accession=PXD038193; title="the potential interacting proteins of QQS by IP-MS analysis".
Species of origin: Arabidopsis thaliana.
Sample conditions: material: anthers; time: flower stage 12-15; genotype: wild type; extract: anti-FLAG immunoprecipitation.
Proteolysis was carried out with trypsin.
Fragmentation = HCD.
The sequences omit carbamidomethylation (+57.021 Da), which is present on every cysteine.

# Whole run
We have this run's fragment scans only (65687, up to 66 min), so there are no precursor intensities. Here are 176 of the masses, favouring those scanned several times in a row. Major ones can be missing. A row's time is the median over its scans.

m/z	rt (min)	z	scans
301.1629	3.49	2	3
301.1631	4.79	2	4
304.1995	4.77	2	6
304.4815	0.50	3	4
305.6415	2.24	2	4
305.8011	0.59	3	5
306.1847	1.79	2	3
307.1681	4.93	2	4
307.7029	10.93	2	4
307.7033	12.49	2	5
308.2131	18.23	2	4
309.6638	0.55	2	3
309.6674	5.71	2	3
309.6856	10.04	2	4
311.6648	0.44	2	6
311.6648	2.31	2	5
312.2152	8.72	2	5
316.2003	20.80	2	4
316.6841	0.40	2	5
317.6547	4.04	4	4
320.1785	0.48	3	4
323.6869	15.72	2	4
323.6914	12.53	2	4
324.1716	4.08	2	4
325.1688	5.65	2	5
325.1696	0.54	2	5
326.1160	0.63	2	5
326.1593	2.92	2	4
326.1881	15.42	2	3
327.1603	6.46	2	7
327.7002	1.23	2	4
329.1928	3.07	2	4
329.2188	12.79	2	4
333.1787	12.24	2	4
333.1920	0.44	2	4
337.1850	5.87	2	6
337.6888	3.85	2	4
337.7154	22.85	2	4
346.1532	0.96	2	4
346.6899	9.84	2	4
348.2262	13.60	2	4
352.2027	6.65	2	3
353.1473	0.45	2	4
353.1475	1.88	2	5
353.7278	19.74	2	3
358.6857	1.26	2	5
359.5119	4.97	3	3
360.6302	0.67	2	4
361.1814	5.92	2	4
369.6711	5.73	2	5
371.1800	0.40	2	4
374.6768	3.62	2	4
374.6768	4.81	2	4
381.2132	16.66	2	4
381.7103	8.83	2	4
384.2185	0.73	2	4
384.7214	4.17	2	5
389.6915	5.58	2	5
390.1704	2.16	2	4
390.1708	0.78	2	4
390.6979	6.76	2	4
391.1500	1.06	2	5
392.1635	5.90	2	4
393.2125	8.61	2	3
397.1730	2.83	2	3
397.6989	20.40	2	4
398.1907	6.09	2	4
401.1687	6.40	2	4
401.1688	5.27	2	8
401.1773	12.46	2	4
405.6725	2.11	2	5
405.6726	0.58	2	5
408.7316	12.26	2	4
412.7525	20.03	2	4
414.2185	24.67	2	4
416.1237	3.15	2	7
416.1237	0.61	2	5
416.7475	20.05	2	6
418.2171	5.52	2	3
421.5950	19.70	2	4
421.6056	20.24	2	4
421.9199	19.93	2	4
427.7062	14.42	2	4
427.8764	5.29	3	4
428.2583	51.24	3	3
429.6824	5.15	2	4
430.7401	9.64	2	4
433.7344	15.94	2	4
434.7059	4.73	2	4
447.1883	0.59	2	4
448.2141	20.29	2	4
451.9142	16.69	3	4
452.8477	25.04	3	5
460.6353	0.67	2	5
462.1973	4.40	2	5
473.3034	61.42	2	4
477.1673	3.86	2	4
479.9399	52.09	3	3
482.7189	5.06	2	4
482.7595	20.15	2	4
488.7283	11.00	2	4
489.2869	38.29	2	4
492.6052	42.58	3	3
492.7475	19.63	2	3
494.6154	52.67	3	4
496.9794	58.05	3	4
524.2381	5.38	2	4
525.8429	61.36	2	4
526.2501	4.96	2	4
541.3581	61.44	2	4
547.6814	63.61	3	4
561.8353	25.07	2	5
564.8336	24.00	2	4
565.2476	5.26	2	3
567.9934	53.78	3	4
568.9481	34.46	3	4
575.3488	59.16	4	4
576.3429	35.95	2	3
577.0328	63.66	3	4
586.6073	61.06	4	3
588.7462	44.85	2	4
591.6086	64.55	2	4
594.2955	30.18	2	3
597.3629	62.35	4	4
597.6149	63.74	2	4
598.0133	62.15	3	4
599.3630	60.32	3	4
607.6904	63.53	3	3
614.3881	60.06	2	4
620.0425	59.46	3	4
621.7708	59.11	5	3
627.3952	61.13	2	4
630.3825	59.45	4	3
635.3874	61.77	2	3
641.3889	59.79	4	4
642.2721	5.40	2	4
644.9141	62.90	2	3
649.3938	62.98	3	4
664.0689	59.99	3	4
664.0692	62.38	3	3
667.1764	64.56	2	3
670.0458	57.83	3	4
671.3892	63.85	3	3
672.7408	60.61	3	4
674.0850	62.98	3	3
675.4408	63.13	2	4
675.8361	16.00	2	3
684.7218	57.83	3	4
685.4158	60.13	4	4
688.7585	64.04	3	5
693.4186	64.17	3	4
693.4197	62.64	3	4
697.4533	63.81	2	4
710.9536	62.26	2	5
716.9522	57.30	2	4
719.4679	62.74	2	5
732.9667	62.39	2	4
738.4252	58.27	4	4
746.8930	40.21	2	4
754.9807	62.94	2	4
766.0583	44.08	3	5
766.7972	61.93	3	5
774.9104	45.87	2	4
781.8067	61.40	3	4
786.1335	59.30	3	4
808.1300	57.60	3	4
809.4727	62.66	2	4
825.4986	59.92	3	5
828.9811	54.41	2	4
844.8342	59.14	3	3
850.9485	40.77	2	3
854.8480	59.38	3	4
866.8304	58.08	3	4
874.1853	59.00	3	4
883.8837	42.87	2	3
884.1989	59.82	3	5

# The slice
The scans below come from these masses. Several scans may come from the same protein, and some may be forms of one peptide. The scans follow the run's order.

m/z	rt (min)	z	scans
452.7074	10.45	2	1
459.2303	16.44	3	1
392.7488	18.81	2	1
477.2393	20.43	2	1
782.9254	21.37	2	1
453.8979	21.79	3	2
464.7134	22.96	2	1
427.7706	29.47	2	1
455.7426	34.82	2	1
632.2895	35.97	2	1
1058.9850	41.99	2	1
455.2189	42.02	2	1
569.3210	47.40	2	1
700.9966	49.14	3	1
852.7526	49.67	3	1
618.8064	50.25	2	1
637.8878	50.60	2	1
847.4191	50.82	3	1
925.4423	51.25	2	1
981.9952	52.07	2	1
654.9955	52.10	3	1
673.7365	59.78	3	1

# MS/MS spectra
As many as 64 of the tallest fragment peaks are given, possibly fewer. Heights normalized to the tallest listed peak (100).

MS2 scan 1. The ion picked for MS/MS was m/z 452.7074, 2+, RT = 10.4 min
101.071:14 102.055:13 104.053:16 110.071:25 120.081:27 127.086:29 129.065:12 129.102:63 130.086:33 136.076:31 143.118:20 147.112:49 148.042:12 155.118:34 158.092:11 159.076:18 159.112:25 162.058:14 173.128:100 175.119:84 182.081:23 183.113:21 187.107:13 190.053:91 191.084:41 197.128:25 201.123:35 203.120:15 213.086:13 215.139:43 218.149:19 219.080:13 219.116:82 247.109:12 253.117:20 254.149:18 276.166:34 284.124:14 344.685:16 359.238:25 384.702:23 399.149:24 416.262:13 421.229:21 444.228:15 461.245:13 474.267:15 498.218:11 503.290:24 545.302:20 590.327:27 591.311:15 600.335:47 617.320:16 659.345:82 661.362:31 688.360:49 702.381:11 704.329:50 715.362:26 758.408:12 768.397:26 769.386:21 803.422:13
Ions assigned:
imm(M)	104.053
y1-H2O	129.102
y1-NH3	130.086
y1	147.112
a1	162.058
b1	190.053
y2-NH3	201.123
y2	218.149
y6	600.335
y7	715.362
Top hit: [+42.0106]-M[+15.9949]DPDAVAK - secure, 99%

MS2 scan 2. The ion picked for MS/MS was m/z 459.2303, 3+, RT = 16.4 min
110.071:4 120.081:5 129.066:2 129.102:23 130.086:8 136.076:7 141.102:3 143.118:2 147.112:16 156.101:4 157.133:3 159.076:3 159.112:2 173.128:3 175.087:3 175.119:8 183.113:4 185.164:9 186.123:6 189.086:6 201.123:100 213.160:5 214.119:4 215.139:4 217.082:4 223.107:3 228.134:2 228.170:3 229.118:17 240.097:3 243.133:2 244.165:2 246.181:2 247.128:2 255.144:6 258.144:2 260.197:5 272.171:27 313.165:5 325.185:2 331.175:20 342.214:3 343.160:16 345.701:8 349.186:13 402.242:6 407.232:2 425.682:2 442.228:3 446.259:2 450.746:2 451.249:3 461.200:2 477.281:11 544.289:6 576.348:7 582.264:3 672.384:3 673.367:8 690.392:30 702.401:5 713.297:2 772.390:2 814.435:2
Ions assigned:
imm(H)	110.071
imm(Y)	136.076
y1	175.119
a2	185.164
b2	213.160
y6++	425.682
y7++	461.200
y9++	582.264
y5	713.297
Top hit: IVEIAHYNM[+15.9949]NR - probable, 90%

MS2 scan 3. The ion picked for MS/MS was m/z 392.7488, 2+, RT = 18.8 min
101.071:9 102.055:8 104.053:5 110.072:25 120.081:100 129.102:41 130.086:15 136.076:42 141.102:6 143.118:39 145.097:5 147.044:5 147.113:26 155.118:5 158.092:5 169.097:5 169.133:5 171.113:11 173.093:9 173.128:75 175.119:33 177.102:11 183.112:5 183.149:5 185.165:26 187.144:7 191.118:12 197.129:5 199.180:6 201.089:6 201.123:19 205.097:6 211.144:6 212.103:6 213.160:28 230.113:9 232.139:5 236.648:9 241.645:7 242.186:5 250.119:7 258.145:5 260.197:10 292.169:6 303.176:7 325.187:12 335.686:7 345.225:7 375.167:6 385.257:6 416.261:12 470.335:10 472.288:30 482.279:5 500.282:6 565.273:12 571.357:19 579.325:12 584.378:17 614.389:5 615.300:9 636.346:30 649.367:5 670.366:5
Ions assigned:
y1-H2O	129.102
y1-NH3	130.086
y1	147.113
a2	173.128
b2-H2O	183.112
b2	201.123
y2-H2O	242.186
y2	260.197
y4	470.335
y5	584.378
Top hit: TVNPLLK - probable, 95%

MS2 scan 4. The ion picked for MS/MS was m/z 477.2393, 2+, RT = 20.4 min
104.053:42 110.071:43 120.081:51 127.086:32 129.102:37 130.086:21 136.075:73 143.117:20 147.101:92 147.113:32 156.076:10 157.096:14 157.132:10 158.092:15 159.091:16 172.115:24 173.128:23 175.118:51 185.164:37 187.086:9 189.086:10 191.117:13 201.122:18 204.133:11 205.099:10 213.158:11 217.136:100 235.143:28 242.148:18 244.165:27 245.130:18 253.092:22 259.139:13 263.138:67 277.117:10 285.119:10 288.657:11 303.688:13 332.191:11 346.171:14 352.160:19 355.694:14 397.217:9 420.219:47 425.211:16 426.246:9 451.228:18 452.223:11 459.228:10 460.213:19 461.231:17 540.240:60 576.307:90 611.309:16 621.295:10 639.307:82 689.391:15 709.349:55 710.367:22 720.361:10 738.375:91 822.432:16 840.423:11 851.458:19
Ions assigned:
imm(M)	104.053
imm(F)	120.081
y1-H2O	129.102
y1-NH3	130.086
y1	147.113
a2	217.136
b2	245.130
y3	332.191
y6-H2O++	346.171
y4	461.231
y6	709.349
y7	822.432
Top hit: MLTFEGQK - favoured, 80%; or none of these - outside chance, 20%

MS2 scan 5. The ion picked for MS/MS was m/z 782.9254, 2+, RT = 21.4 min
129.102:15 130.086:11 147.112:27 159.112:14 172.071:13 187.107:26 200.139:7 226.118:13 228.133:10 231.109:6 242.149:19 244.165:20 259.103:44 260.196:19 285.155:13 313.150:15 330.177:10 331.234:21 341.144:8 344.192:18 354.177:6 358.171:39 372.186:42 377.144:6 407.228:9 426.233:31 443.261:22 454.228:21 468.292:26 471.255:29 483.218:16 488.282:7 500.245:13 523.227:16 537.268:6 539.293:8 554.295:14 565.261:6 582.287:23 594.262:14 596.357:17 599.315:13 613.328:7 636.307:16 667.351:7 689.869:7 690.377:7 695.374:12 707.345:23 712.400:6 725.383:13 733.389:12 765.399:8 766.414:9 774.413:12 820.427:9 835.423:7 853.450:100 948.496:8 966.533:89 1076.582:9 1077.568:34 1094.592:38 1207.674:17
Ions assigned:
y1-H2O	129.102
y1-NH3	130.086
y1	147.112
a2	159.112
internal GN	172.071
b2	187.107
internal NL-CO	200.139
b3-H2O	226.118
internal NL	228.133
internal LQ	242.149
internal SGN	259.103
y2	260.196
internal GNL	285.155
a4	330.177
y3	331.234
b4-NH3	341.144
b4	358.171
internal SGNL	372.186
a5	443.261
b5-NH3	454.228
y4	468.292
b5	471.255
b6-NH3	582.287
b6	599.315
y13++	689.869
y13++ isotope	690.377
b7-NH3	695.374
b7	712.400
y14++	733.389
b8-NH3	766.414
prec-NH3++	774.413
y8	853.450
y9	966.533
y10-H2O	1076.582
y10-NH3	1077.568
y10	1094.592
y11	1207.674
Top hit: VSGNLQLAGEQHALK - secure, 99%

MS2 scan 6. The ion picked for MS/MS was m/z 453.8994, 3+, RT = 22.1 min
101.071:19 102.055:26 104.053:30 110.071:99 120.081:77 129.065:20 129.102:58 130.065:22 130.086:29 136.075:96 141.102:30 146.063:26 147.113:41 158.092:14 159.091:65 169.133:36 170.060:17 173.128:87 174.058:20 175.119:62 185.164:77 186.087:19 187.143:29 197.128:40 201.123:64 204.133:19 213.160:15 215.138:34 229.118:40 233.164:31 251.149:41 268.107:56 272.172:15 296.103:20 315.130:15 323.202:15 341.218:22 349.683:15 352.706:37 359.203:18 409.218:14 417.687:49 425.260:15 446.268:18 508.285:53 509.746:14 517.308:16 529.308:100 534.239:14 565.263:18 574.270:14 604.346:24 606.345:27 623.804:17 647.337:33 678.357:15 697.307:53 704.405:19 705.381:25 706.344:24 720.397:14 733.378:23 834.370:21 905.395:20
Compared with scan 2, the neutral mass is about 15.99 Da lighter. Recurring here: that scan's b2 and y1. Shifted by that mass, divided by the ion's charge: scan 2's y5 to 697.307, y6++ to 417.687, y9++ to 574.270.
Ions assigned:
imm(E)	102.055
imm(M)	104.053
imm(H)	110.071
imm(Y)	136.075
y1-NH3	158.092
y1	175.119
a2	185.164
b2	213.160
y6++	417.687
y8++	509.746
y4	534.239
y9-H2O++	565.263
y9++	574.270
y10++	623.804
y5	697.307
y6	834.370
y7	905.395
Top hit: IVEIAHYNMNR - secure, 98%

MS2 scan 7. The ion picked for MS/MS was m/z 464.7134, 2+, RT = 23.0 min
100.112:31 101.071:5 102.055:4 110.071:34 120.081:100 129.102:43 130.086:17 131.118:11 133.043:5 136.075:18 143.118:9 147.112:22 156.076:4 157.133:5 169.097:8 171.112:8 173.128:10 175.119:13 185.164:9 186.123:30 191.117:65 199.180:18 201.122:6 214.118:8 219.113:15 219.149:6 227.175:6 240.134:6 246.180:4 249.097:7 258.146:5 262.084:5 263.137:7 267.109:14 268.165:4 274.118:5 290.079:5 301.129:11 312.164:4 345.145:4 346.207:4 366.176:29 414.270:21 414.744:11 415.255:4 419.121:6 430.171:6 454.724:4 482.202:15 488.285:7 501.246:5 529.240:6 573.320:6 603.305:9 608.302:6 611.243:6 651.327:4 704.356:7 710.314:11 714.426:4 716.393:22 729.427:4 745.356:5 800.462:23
Ions assigned:
imm(E)	102.055
imm(H)	110.071
imm(F)	120.081
imm(Y)	136.075
a2	191.117
b2	219.113
y2	345.145
internal VEH	366.176
internal EHY	430.171
y3	482.202
internal VEHY	529.240
y4	611.243
y5	710.314
Top hit: AFVEHYY - uncertain, 55%; or none of these - uncertain, 45%

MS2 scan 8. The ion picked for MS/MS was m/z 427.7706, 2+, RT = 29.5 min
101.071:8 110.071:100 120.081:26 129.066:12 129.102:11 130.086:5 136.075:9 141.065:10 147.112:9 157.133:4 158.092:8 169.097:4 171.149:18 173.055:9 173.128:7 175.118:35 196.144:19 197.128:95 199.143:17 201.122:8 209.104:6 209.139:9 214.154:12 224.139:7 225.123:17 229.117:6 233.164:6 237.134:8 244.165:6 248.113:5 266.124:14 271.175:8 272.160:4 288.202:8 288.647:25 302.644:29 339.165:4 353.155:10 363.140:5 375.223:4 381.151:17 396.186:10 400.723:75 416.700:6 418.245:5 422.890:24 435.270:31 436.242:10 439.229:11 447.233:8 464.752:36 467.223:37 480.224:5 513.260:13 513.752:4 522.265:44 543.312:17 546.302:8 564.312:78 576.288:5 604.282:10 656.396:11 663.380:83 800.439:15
Ions assigned:
y1-H2O	129.102
y1-NH3	130.086
y1	147.112
a2	171.149
b2	199.143
y5++	272.160
y3	375.223
y5	543.312
y6	656.396
Top hit: VVIPALDK - probable, 90%

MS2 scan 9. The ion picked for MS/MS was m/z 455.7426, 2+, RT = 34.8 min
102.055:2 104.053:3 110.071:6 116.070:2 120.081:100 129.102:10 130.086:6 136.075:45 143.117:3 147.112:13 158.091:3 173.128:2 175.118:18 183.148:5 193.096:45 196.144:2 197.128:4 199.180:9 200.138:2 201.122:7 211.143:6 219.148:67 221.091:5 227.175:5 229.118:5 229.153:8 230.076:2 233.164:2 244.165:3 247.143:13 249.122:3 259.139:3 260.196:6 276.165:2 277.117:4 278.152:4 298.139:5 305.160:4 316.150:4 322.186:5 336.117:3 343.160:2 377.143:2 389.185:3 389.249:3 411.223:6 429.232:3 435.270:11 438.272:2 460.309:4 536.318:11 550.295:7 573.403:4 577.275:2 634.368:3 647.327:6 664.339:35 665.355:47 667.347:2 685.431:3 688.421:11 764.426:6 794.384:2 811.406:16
Ions assigned:
imm(F)	120.081
y1-NH3	158.091
y1	175.118
internal DI-CO	201.122
a2	219.148
internal DI	229.118
internal ND	230.076
b2	247.143
y2-NH3	305.160
y2	322.186
internal NDI	343.160
internal FND	377.143
y3	435.270
y4	550.295
y5	664.339
y6-NH3	794.384
y6	811.406
Top hit: VFNDIFR - secure, 99%

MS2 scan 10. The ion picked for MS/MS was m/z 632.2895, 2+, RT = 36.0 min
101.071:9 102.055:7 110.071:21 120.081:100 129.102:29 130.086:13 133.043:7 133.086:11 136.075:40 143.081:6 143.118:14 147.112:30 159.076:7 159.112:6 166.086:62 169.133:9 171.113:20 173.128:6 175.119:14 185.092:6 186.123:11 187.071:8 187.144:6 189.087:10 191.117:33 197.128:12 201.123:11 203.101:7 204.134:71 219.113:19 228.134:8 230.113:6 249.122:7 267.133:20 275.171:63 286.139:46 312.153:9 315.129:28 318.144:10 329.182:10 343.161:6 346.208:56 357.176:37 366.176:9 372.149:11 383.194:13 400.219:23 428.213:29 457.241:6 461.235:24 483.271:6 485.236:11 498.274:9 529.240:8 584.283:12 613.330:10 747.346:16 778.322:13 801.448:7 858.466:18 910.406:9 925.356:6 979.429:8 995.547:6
Ions assigned:
imm(E)	102.055
imm(H)	110.071
imm(F)	120.081
imm(Y)	136.075
y1	166.086
a2	191.117
b2	219.113
y2-H2O	249.122
y2	267.133
internal VEH	366.176
internal VEHY	529.240
b5	584.283
b6	747.346
b7	910.406
b8-H2O	979.429
Top hit: AFVEHYYSTF - secure, 99%

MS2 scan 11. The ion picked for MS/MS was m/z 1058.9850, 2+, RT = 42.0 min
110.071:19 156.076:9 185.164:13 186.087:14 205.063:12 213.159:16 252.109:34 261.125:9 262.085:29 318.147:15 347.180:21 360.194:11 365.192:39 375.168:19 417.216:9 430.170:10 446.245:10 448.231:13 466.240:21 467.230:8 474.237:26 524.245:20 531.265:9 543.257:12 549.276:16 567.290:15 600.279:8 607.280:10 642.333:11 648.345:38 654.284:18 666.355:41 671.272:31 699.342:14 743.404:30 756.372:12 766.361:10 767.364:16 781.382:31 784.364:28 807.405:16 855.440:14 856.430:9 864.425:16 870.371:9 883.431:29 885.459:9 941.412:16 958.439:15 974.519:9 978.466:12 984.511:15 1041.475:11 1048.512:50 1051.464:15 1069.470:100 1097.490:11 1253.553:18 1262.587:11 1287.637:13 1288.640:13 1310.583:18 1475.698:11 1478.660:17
Ions assigned:
imm(H)	110.071
internal LV-CO	185.164
internal AGG	186.087
internal GM[+15.9949]	205.063
internal LV	213.159
b2	252.109
internal M[+15.9949]L	261.125
internal GGM[+15.9949]	262.085
internal GM[+15.9949]L	318.147
b3-H2O	347.180
internal M[+15.9949]LV	360.194
b3	365.192
internal GGM[+15.9949]L	375.168
internal GM[+15.9949]LV	417.216
b4-H2O	448.231
b4	466.240
internal PAGGM[+15.9949]L	543.257
b5-H2O	549.276
b5	567.290
b6-H2O	648.345
b6	666.355
y8-CH4SO	743.404
b7	781.382
y8	807.405
y9	864.425
b17++	870.371
b8	941.412
y11-CH4SO	984.511
a9	1041.475
y11	1048.512
b9-H2O	1051.464
b9	1069.470
b11	1253.553
b12	1310.583
b14	1478.660
Top hit: HNITTVDCQPSGPAGGM[+15.9949]LVF - probable, 90%

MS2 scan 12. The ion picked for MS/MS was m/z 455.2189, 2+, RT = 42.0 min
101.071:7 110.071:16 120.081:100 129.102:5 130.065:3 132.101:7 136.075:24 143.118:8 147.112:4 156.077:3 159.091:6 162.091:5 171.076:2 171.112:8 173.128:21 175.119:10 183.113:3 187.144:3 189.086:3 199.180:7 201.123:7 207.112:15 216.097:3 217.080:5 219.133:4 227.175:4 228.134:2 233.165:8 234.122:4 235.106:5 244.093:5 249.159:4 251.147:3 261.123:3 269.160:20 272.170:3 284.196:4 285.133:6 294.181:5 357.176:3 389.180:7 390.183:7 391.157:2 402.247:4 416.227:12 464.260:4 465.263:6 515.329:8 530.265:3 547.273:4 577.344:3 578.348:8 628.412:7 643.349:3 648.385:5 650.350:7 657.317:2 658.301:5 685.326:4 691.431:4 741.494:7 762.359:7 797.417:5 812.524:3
Ions assigned:
imm(Q)	101.071
imm(H)	110.071
imm(F)	120.081
y1	132.101
a2	207.112
b2	235.106
y2	269.160
y3	416.227
y4	547.273
y5-NH3	658.301
y6	762.359
Top hit: FSQMFHL - secure, 99%

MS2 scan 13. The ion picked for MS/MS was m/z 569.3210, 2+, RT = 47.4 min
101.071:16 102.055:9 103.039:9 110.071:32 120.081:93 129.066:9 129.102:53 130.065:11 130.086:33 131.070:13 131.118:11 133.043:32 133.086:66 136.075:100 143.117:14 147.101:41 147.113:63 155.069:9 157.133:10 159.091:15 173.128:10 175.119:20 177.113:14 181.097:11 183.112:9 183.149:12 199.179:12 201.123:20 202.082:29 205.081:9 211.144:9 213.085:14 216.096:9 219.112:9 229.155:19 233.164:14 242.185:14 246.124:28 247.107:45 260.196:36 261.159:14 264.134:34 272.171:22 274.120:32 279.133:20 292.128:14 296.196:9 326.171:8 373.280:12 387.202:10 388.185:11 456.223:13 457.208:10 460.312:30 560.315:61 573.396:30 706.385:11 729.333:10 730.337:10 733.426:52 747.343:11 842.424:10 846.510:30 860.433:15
Ions assigned:
a1	101.071
y1-H2O	129.102
y1-NH3	130.086
imm(C(cam))	133.043
imm(Y)	136.075
y1	147.113
internal LS-CO	173.128
internal LS-H2O	183.112
internal LS	201.123
y2-H2O	242.185
y2	260.196
a2	264.134
b2-H2O	274.120
b2	292.128
y3	373.280
b3-H2O	387.202
b3-NH3	388.185
y4	460.312
prec-H2O++	560.315
y5	573.396
y6	733.426
b6-H2O	747.343
y7	846.510
b7-H2O	860.433
Top hit: QYLCLSLLK - secure, 99%

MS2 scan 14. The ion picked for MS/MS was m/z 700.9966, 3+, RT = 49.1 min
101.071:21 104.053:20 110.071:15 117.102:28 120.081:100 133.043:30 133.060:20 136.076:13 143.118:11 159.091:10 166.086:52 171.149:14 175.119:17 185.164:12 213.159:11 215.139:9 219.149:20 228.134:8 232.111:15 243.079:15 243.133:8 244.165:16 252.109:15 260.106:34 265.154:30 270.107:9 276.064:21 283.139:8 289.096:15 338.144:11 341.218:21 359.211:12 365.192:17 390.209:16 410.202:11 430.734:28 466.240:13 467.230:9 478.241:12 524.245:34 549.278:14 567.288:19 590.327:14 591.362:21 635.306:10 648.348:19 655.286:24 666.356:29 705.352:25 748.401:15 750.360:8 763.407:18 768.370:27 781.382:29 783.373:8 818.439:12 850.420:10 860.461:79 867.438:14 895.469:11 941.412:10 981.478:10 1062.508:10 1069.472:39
Relative to scan 11, the neutral mass is about 15.99 Da lighter. Shared peaks include that scan's b2, b3, b4, b5, b6, b7, b8 and b9.
Ions assigned:
imm(Q)	101.071
imm(M)	104.053
imm(H)	110.071
imm(F)	120.081
imm(C(cam))	133.043
y1	166.086
b2	252.109
y2	265.154
internal GPAG	283.139
b3	365.192
internal PSGPA	410.202
b4	466.240
b5-H2O	549.278
b5	567.288
b6-H2O	648.348
b6	666.356
b7	781.382
b8	941.412
b9	1069.472
Top hit: HNITTVDCQPSGPAGGMLVF - secure, 99%

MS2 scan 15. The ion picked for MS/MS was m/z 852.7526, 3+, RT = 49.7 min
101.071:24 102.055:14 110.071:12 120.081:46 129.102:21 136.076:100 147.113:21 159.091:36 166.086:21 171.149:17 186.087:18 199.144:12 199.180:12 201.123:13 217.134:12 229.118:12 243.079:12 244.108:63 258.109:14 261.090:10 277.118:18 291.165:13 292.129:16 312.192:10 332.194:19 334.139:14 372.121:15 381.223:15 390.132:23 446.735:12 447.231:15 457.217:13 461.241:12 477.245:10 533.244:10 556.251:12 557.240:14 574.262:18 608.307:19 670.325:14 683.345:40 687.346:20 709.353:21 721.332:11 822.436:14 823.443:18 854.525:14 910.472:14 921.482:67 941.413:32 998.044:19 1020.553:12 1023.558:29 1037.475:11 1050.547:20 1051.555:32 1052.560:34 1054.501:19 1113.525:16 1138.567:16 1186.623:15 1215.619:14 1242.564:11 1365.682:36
Ions assigned:
imm(Q)	101.071
imm(E)	102.055
imm(F)	120.081
y1-H2O	129.102
imm(Y)	136.076
y1	147.113
y3	332.194
internal FEG	334.139
b9-H2O++	446.735
b9-NH3++	447.231
b4	457.217
y4	461.241
y5	608.307
y6	709.353
y7	822.436
b8	823.443
b9	910.472
b10	1023.558
y10	1113.525
b11	1186.623
y11	1242.564
Top hit: DANRPGLVSLYQEGSM[+15.9949]LTFEGQK - secure, 99%

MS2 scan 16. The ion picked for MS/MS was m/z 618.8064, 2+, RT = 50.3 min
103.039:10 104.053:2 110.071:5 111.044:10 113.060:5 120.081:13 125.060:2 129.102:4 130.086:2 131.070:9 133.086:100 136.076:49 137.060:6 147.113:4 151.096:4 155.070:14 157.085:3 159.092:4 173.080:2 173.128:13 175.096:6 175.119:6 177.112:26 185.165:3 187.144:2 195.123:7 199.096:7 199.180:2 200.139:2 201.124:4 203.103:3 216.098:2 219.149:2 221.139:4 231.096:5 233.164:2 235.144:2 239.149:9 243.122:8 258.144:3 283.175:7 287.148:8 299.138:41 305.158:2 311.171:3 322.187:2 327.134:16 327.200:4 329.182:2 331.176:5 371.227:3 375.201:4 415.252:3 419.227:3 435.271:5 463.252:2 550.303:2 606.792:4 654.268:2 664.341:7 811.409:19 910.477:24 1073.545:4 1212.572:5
Against scan 9, the neutral mass is about 326.13 Da heavier. Shared peaks include that scan's y1, y2, y3, y4, y5 and y6.
Ions assigned:
imm(F)	120.081
imm(Y)	136.076
y1	175.119
a2	299.138
y2-NH3	305.158
y2	322.187
b2	327.134
y3	435.271
y4	550.303
y5	664.341
y6	811.409
y7	910.477
y8	1073.545
Top hit: YYVFNDIFR - secure, 99%

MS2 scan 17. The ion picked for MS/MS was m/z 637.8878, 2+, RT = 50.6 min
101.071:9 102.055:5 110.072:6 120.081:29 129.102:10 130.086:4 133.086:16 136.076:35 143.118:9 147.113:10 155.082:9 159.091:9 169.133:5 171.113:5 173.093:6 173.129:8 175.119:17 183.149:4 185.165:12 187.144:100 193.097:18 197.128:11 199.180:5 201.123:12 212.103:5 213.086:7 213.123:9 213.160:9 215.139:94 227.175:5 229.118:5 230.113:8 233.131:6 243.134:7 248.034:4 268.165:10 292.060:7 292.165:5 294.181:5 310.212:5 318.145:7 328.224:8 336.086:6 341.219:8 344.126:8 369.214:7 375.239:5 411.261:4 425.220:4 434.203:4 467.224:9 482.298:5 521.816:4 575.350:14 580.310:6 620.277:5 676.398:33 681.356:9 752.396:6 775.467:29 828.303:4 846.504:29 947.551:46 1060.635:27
Ions assigned:
internal AV-CO	143.118
internal TA-H2O	155.082
internal AV	171.113
internal TA	173.093
internal VT-CO	173.129
y1	175.119
a2	187.144
b2-H2O	197.128
internal LL-CO	199.180
internal VT	201.123
b2	215.139
internal LL	227.175
b3-H2O	310.212
b3	328.224
y3	375.239
b4-H2O	411.261
b5-H2O	482.298
y10-H2O++	521.816
y5	575.350
y6	676.398
y7	775.467
y8	846.504
y9	947.551
y10	1060.635
Top hit: TLLTAVTSISLR - secure, 99%

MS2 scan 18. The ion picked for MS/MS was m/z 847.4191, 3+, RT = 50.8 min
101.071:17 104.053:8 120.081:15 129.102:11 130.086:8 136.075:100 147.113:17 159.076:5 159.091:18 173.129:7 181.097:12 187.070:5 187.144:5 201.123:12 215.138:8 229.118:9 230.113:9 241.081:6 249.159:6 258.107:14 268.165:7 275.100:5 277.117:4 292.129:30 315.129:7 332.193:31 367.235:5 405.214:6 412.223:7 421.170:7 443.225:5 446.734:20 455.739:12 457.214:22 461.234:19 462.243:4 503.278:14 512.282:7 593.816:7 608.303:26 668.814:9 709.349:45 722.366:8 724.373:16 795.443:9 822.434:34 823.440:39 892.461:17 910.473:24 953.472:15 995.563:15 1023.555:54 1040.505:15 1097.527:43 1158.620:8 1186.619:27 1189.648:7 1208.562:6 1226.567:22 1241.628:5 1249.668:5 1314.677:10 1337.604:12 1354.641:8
Against scan 15, the neutral mass is about 16.00 Da lighter. The peaks in common include scan 15's b10, b11, y1, y3, y4, y5, y6 and y7. Shifted by that mass: scan 15's y10 to 1097.527, y11 to 1226.567.
Ions assigned:
imm(Q)	101.071
imm(M)	104.053
imm(F)	120.081
y1-H2O	129.102
y1-NH3	130.086
imm(Y)	136.075
y1	147.113
a2	159.076
internal SL-CO	173.129
b2	187.070
internal LT-CO	187.144
internal SL	201.123
internal LT	215.138
internal QE-CO	230.113
internal QE	258.107
internal PGL	268.165
internal FE	277.117
internal YQ	292.129
internal QEG	315.129
y3	332.193
internal PGLV	367.235
internal LYQ	405.214
b8++	412.223
internal YQE	421.170
y4-H2O	443.225
b9-H2O++	446.734
b9++	455.739
b4	457.214
y4	461.234
b10-H2O++	503.278
b10++	512.282
b11++	593.816
y5	608.303
y12-H2O++	668.814
y6	709.349
b13++	722.366
b7	724.373
a8	795.443
y7	822.434
b8	823.440
b9-H2O	892.461
b9	910.473
y8	953.472
a10	995.563
b10	1023.555
y9	1040.505
y10	1097.527
a11	1158.620
b11	1186.619
y11-H2O	1208.562
y11	1226.567
b12	1314.677
y12-NH3	1337.604
Top hit: DANRPGLVSLYQEGSMLTFEGQK - secure, 99%

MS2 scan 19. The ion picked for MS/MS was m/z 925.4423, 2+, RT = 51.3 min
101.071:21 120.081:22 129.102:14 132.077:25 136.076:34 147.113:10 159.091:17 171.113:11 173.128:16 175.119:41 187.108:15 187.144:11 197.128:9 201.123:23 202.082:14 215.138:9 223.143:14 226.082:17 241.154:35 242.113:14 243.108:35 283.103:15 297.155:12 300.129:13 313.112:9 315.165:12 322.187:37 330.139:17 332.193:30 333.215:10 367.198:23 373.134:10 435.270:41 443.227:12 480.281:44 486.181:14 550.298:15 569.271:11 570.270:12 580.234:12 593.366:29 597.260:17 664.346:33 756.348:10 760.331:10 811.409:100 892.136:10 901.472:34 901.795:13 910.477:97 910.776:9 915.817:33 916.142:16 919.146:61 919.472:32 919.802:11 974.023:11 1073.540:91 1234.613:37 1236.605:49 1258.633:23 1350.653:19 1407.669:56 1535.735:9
Compared with scan 16, this peptide measures about 613.27 Da heavier. Recurring here: scan 16's y1, y2, y3, y4, y5, y6, y7 and y8.
Ions assigned:
imm(Q)	101.071
imm(F)	120.081
imm(Y)	136.076
a2	173.128
y1	175.119
b2	201.123
internal SN	202.082
internal NQ	243.108
b3-H2O	297.155
internal NQG	300.129
b3	315.165
y2	322.187
internal SNQ	330.139
y3	435.270
b4	443.227
y4	550.298
b6-NH3	597.260
y5	664.346
b7-NH3	760.331
y6	811.409
y7	910.477
y8	1073.540
y9	1236.605
y10	1350.653
y11	1407.669
y12	1535.735
Top hit: ISNQGNYYVFNDIFR - secure, 99%

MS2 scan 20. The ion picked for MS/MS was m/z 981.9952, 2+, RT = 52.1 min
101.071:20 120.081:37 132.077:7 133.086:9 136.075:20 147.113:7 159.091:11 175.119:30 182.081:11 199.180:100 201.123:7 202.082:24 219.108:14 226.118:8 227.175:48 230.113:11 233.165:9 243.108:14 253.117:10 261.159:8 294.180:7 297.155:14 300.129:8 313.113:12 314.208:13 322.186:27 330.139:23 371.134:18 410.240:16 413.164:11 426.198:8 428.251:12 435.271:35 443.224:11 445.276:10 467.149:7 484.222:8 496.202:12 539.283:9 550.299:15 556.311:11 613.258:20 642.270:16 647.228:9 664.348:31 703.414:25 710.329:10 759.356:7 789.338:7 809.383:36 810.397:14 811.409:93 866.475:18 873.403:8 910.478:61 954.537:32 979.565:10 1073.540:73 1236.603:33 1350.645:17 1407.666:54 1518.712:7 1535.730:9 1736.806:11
Relative to scan 19, this peptide measures about 113.11 Da heavier. Recurring here: scan 19's y4, y6, y7, y8, y9, y10, y11 and y12.
Ions assigned:
imm(Q)	101.071
imm(F)	120.081
imm(Y)	136.075
y1	175.119
a2	199.180
internal IS	201.123
internal SN	202.082
b2	227.175
internal IF-CO	233.165
internal NQ	243.108
internal IF	261.159
internal NQG	300.129
b3	314.208
y2	322.186
internal SNQ	330.139
b4-H2O	410.240
b4	428.251
y3	435.271
internal ISNQ	443.224
b5-NH3	539.283
y4	550.299
b5	556.311
y12-H2O++	759.356
y6	811.409
b8-NH3	873.403
y7	910.478
y8	1073.540
y9	1236.603
y10	1350.645
y11	1407.666
y12-NH3	1518.712
y12	1535.730
y14	1736.806
Top hit: LISNQGNYYVFNDIFR - secure, 99%

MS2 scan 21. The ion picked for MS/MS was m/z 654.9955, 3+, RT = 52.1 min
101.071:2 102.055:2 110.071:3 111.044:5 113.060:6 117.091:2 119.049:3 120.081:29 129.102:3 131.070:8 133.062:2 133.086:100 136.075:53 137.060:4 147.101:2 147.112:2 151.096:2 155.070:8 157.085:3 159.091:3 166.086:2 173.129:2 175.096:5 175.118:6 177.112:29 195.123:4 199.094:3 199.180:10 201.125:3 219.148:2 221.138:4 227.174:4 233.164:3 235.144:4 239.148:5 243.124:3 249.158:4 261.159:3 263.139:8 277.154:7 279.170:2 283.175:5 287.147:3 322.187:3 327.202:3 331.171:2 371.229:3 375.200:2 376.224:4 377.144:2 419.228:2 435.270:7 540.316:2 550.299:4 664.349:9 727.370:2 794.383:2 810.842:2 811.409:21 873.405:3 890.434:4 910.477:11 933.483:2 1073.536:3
Same neutral mass as scan 20, in a different charge state and at about the same time. Recurring here: that scan's b2, y1, y2, y3, y4, y6, y7 and y8.
Ions assigned:
imm(Q)	101.071
imm(F)	120.081
imm(Y)	136.075
y1	175.118
a2	199.180
b2	227.174
y2	322.187
internal FND	377.144
y3	435.270
y4	550.299
y5	664.349
b7	727.370
y6-NH3	794.383
y6	811.409
b8-NH3	873.405
b8	890.434
y7	910.477
y8	1073.536
Top hit: LISNQGNYYVFNDIFR - secure, 99%

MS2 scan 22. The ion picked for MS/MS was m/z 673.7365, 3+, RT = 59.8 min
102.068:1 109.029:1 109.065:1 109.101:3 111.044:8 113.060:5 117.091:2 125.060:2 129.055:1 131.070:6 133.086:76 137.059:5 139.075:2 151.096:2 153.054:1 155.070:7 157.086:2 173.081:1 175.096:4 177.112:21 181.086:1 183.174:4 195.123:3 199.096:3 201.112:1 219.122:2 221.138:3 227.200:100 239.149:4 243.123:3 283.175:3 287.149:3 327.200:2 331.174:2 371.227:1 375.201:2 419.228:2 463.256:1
Ions assigned: none
Top hit: unidentified

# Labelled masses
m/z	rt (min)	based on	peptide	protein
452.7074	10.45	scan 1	[+42.0106]-M[+15.9949]DPDAVAK	NTF2A
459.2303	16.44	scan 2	IVEIAHYNM[+15.9949]NR	BIG3 (or a close relative)
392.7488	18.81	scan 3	TVNPLLK	BIG3
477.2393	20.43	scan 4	MLTFEGQK (uncertain)	NTF2A (or a close relative), if the peptide is right
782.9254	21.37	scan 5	VSGNLQLAGEQHALK	NTF2A
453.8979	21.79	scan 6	IVEIAHYNMNR	BIG3 (or a close relative)
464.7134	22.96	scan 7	AFVEHYY (uncertain)	NTF2A (or a close relative), if the peptide is right
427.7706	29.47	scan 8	VVIPALDK	BIG3
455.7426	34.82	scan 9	VFNDIFR	NTF2A (or a close relative)
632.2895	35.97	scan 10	AFVEHYYSTF	NTF2A (or a close relative)
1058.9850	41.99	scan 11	HNITTVDCQPSGPAGGM[+15.9949]LVF	NTF2A
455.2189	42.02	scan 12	FSQMFHL	NTF2A (or a close relative)
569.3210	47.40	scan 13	QYLCLSLLK	BIG3 (or a close relative)
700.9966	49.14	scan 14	HNITTVDCQPSGPAGGMLVF	NTF2A
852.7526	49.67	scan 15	DANRPGLVSLYQEGSM[+15.9949]LTFEGQK	NTF2A
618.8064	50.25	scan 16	YYVFNDIFR	NTF2A
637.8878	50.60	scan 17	TLLTAVTSISLR	BIG3
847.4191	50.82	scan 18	DANRPGLVSLYQEGSMLTFEGQK	NTF2A
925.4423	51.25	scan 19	ISNQGNYYVFNDIFR	NTF2A
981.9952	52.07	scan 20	LISNQGNYYVFNDIFR	NTF2A
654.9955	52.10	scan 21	LISNQGNYYVFNDIFR	NTF2A
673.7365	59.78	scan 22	not assigned	-

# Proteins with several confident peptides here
- Scans 1, 5, 9, 10, 11, 12, 14, 15, 16, 18, 19, 20 and 21: 10 peptides of Nuclear transport factor 2A (NTF2A, Q9FZK4). These scans cover residues 1-41 and 62-118 of its 122 residues. 3 of the peptides could also come from a close relative. Scans 4 and 7 may belong here too.
- Scans 2, 3, 6, 8, 13 and 17: 5 peptides of Brefeldin A-inhibited guanine nucleotide-exchange protein 3 (BIG3, Q9LPC5). These scans cover residues 13-20, 154-165, 396-404, 1106-1116 and 1436-1442 of its 1750 residues. 2 of the peptides could also come from a close relative.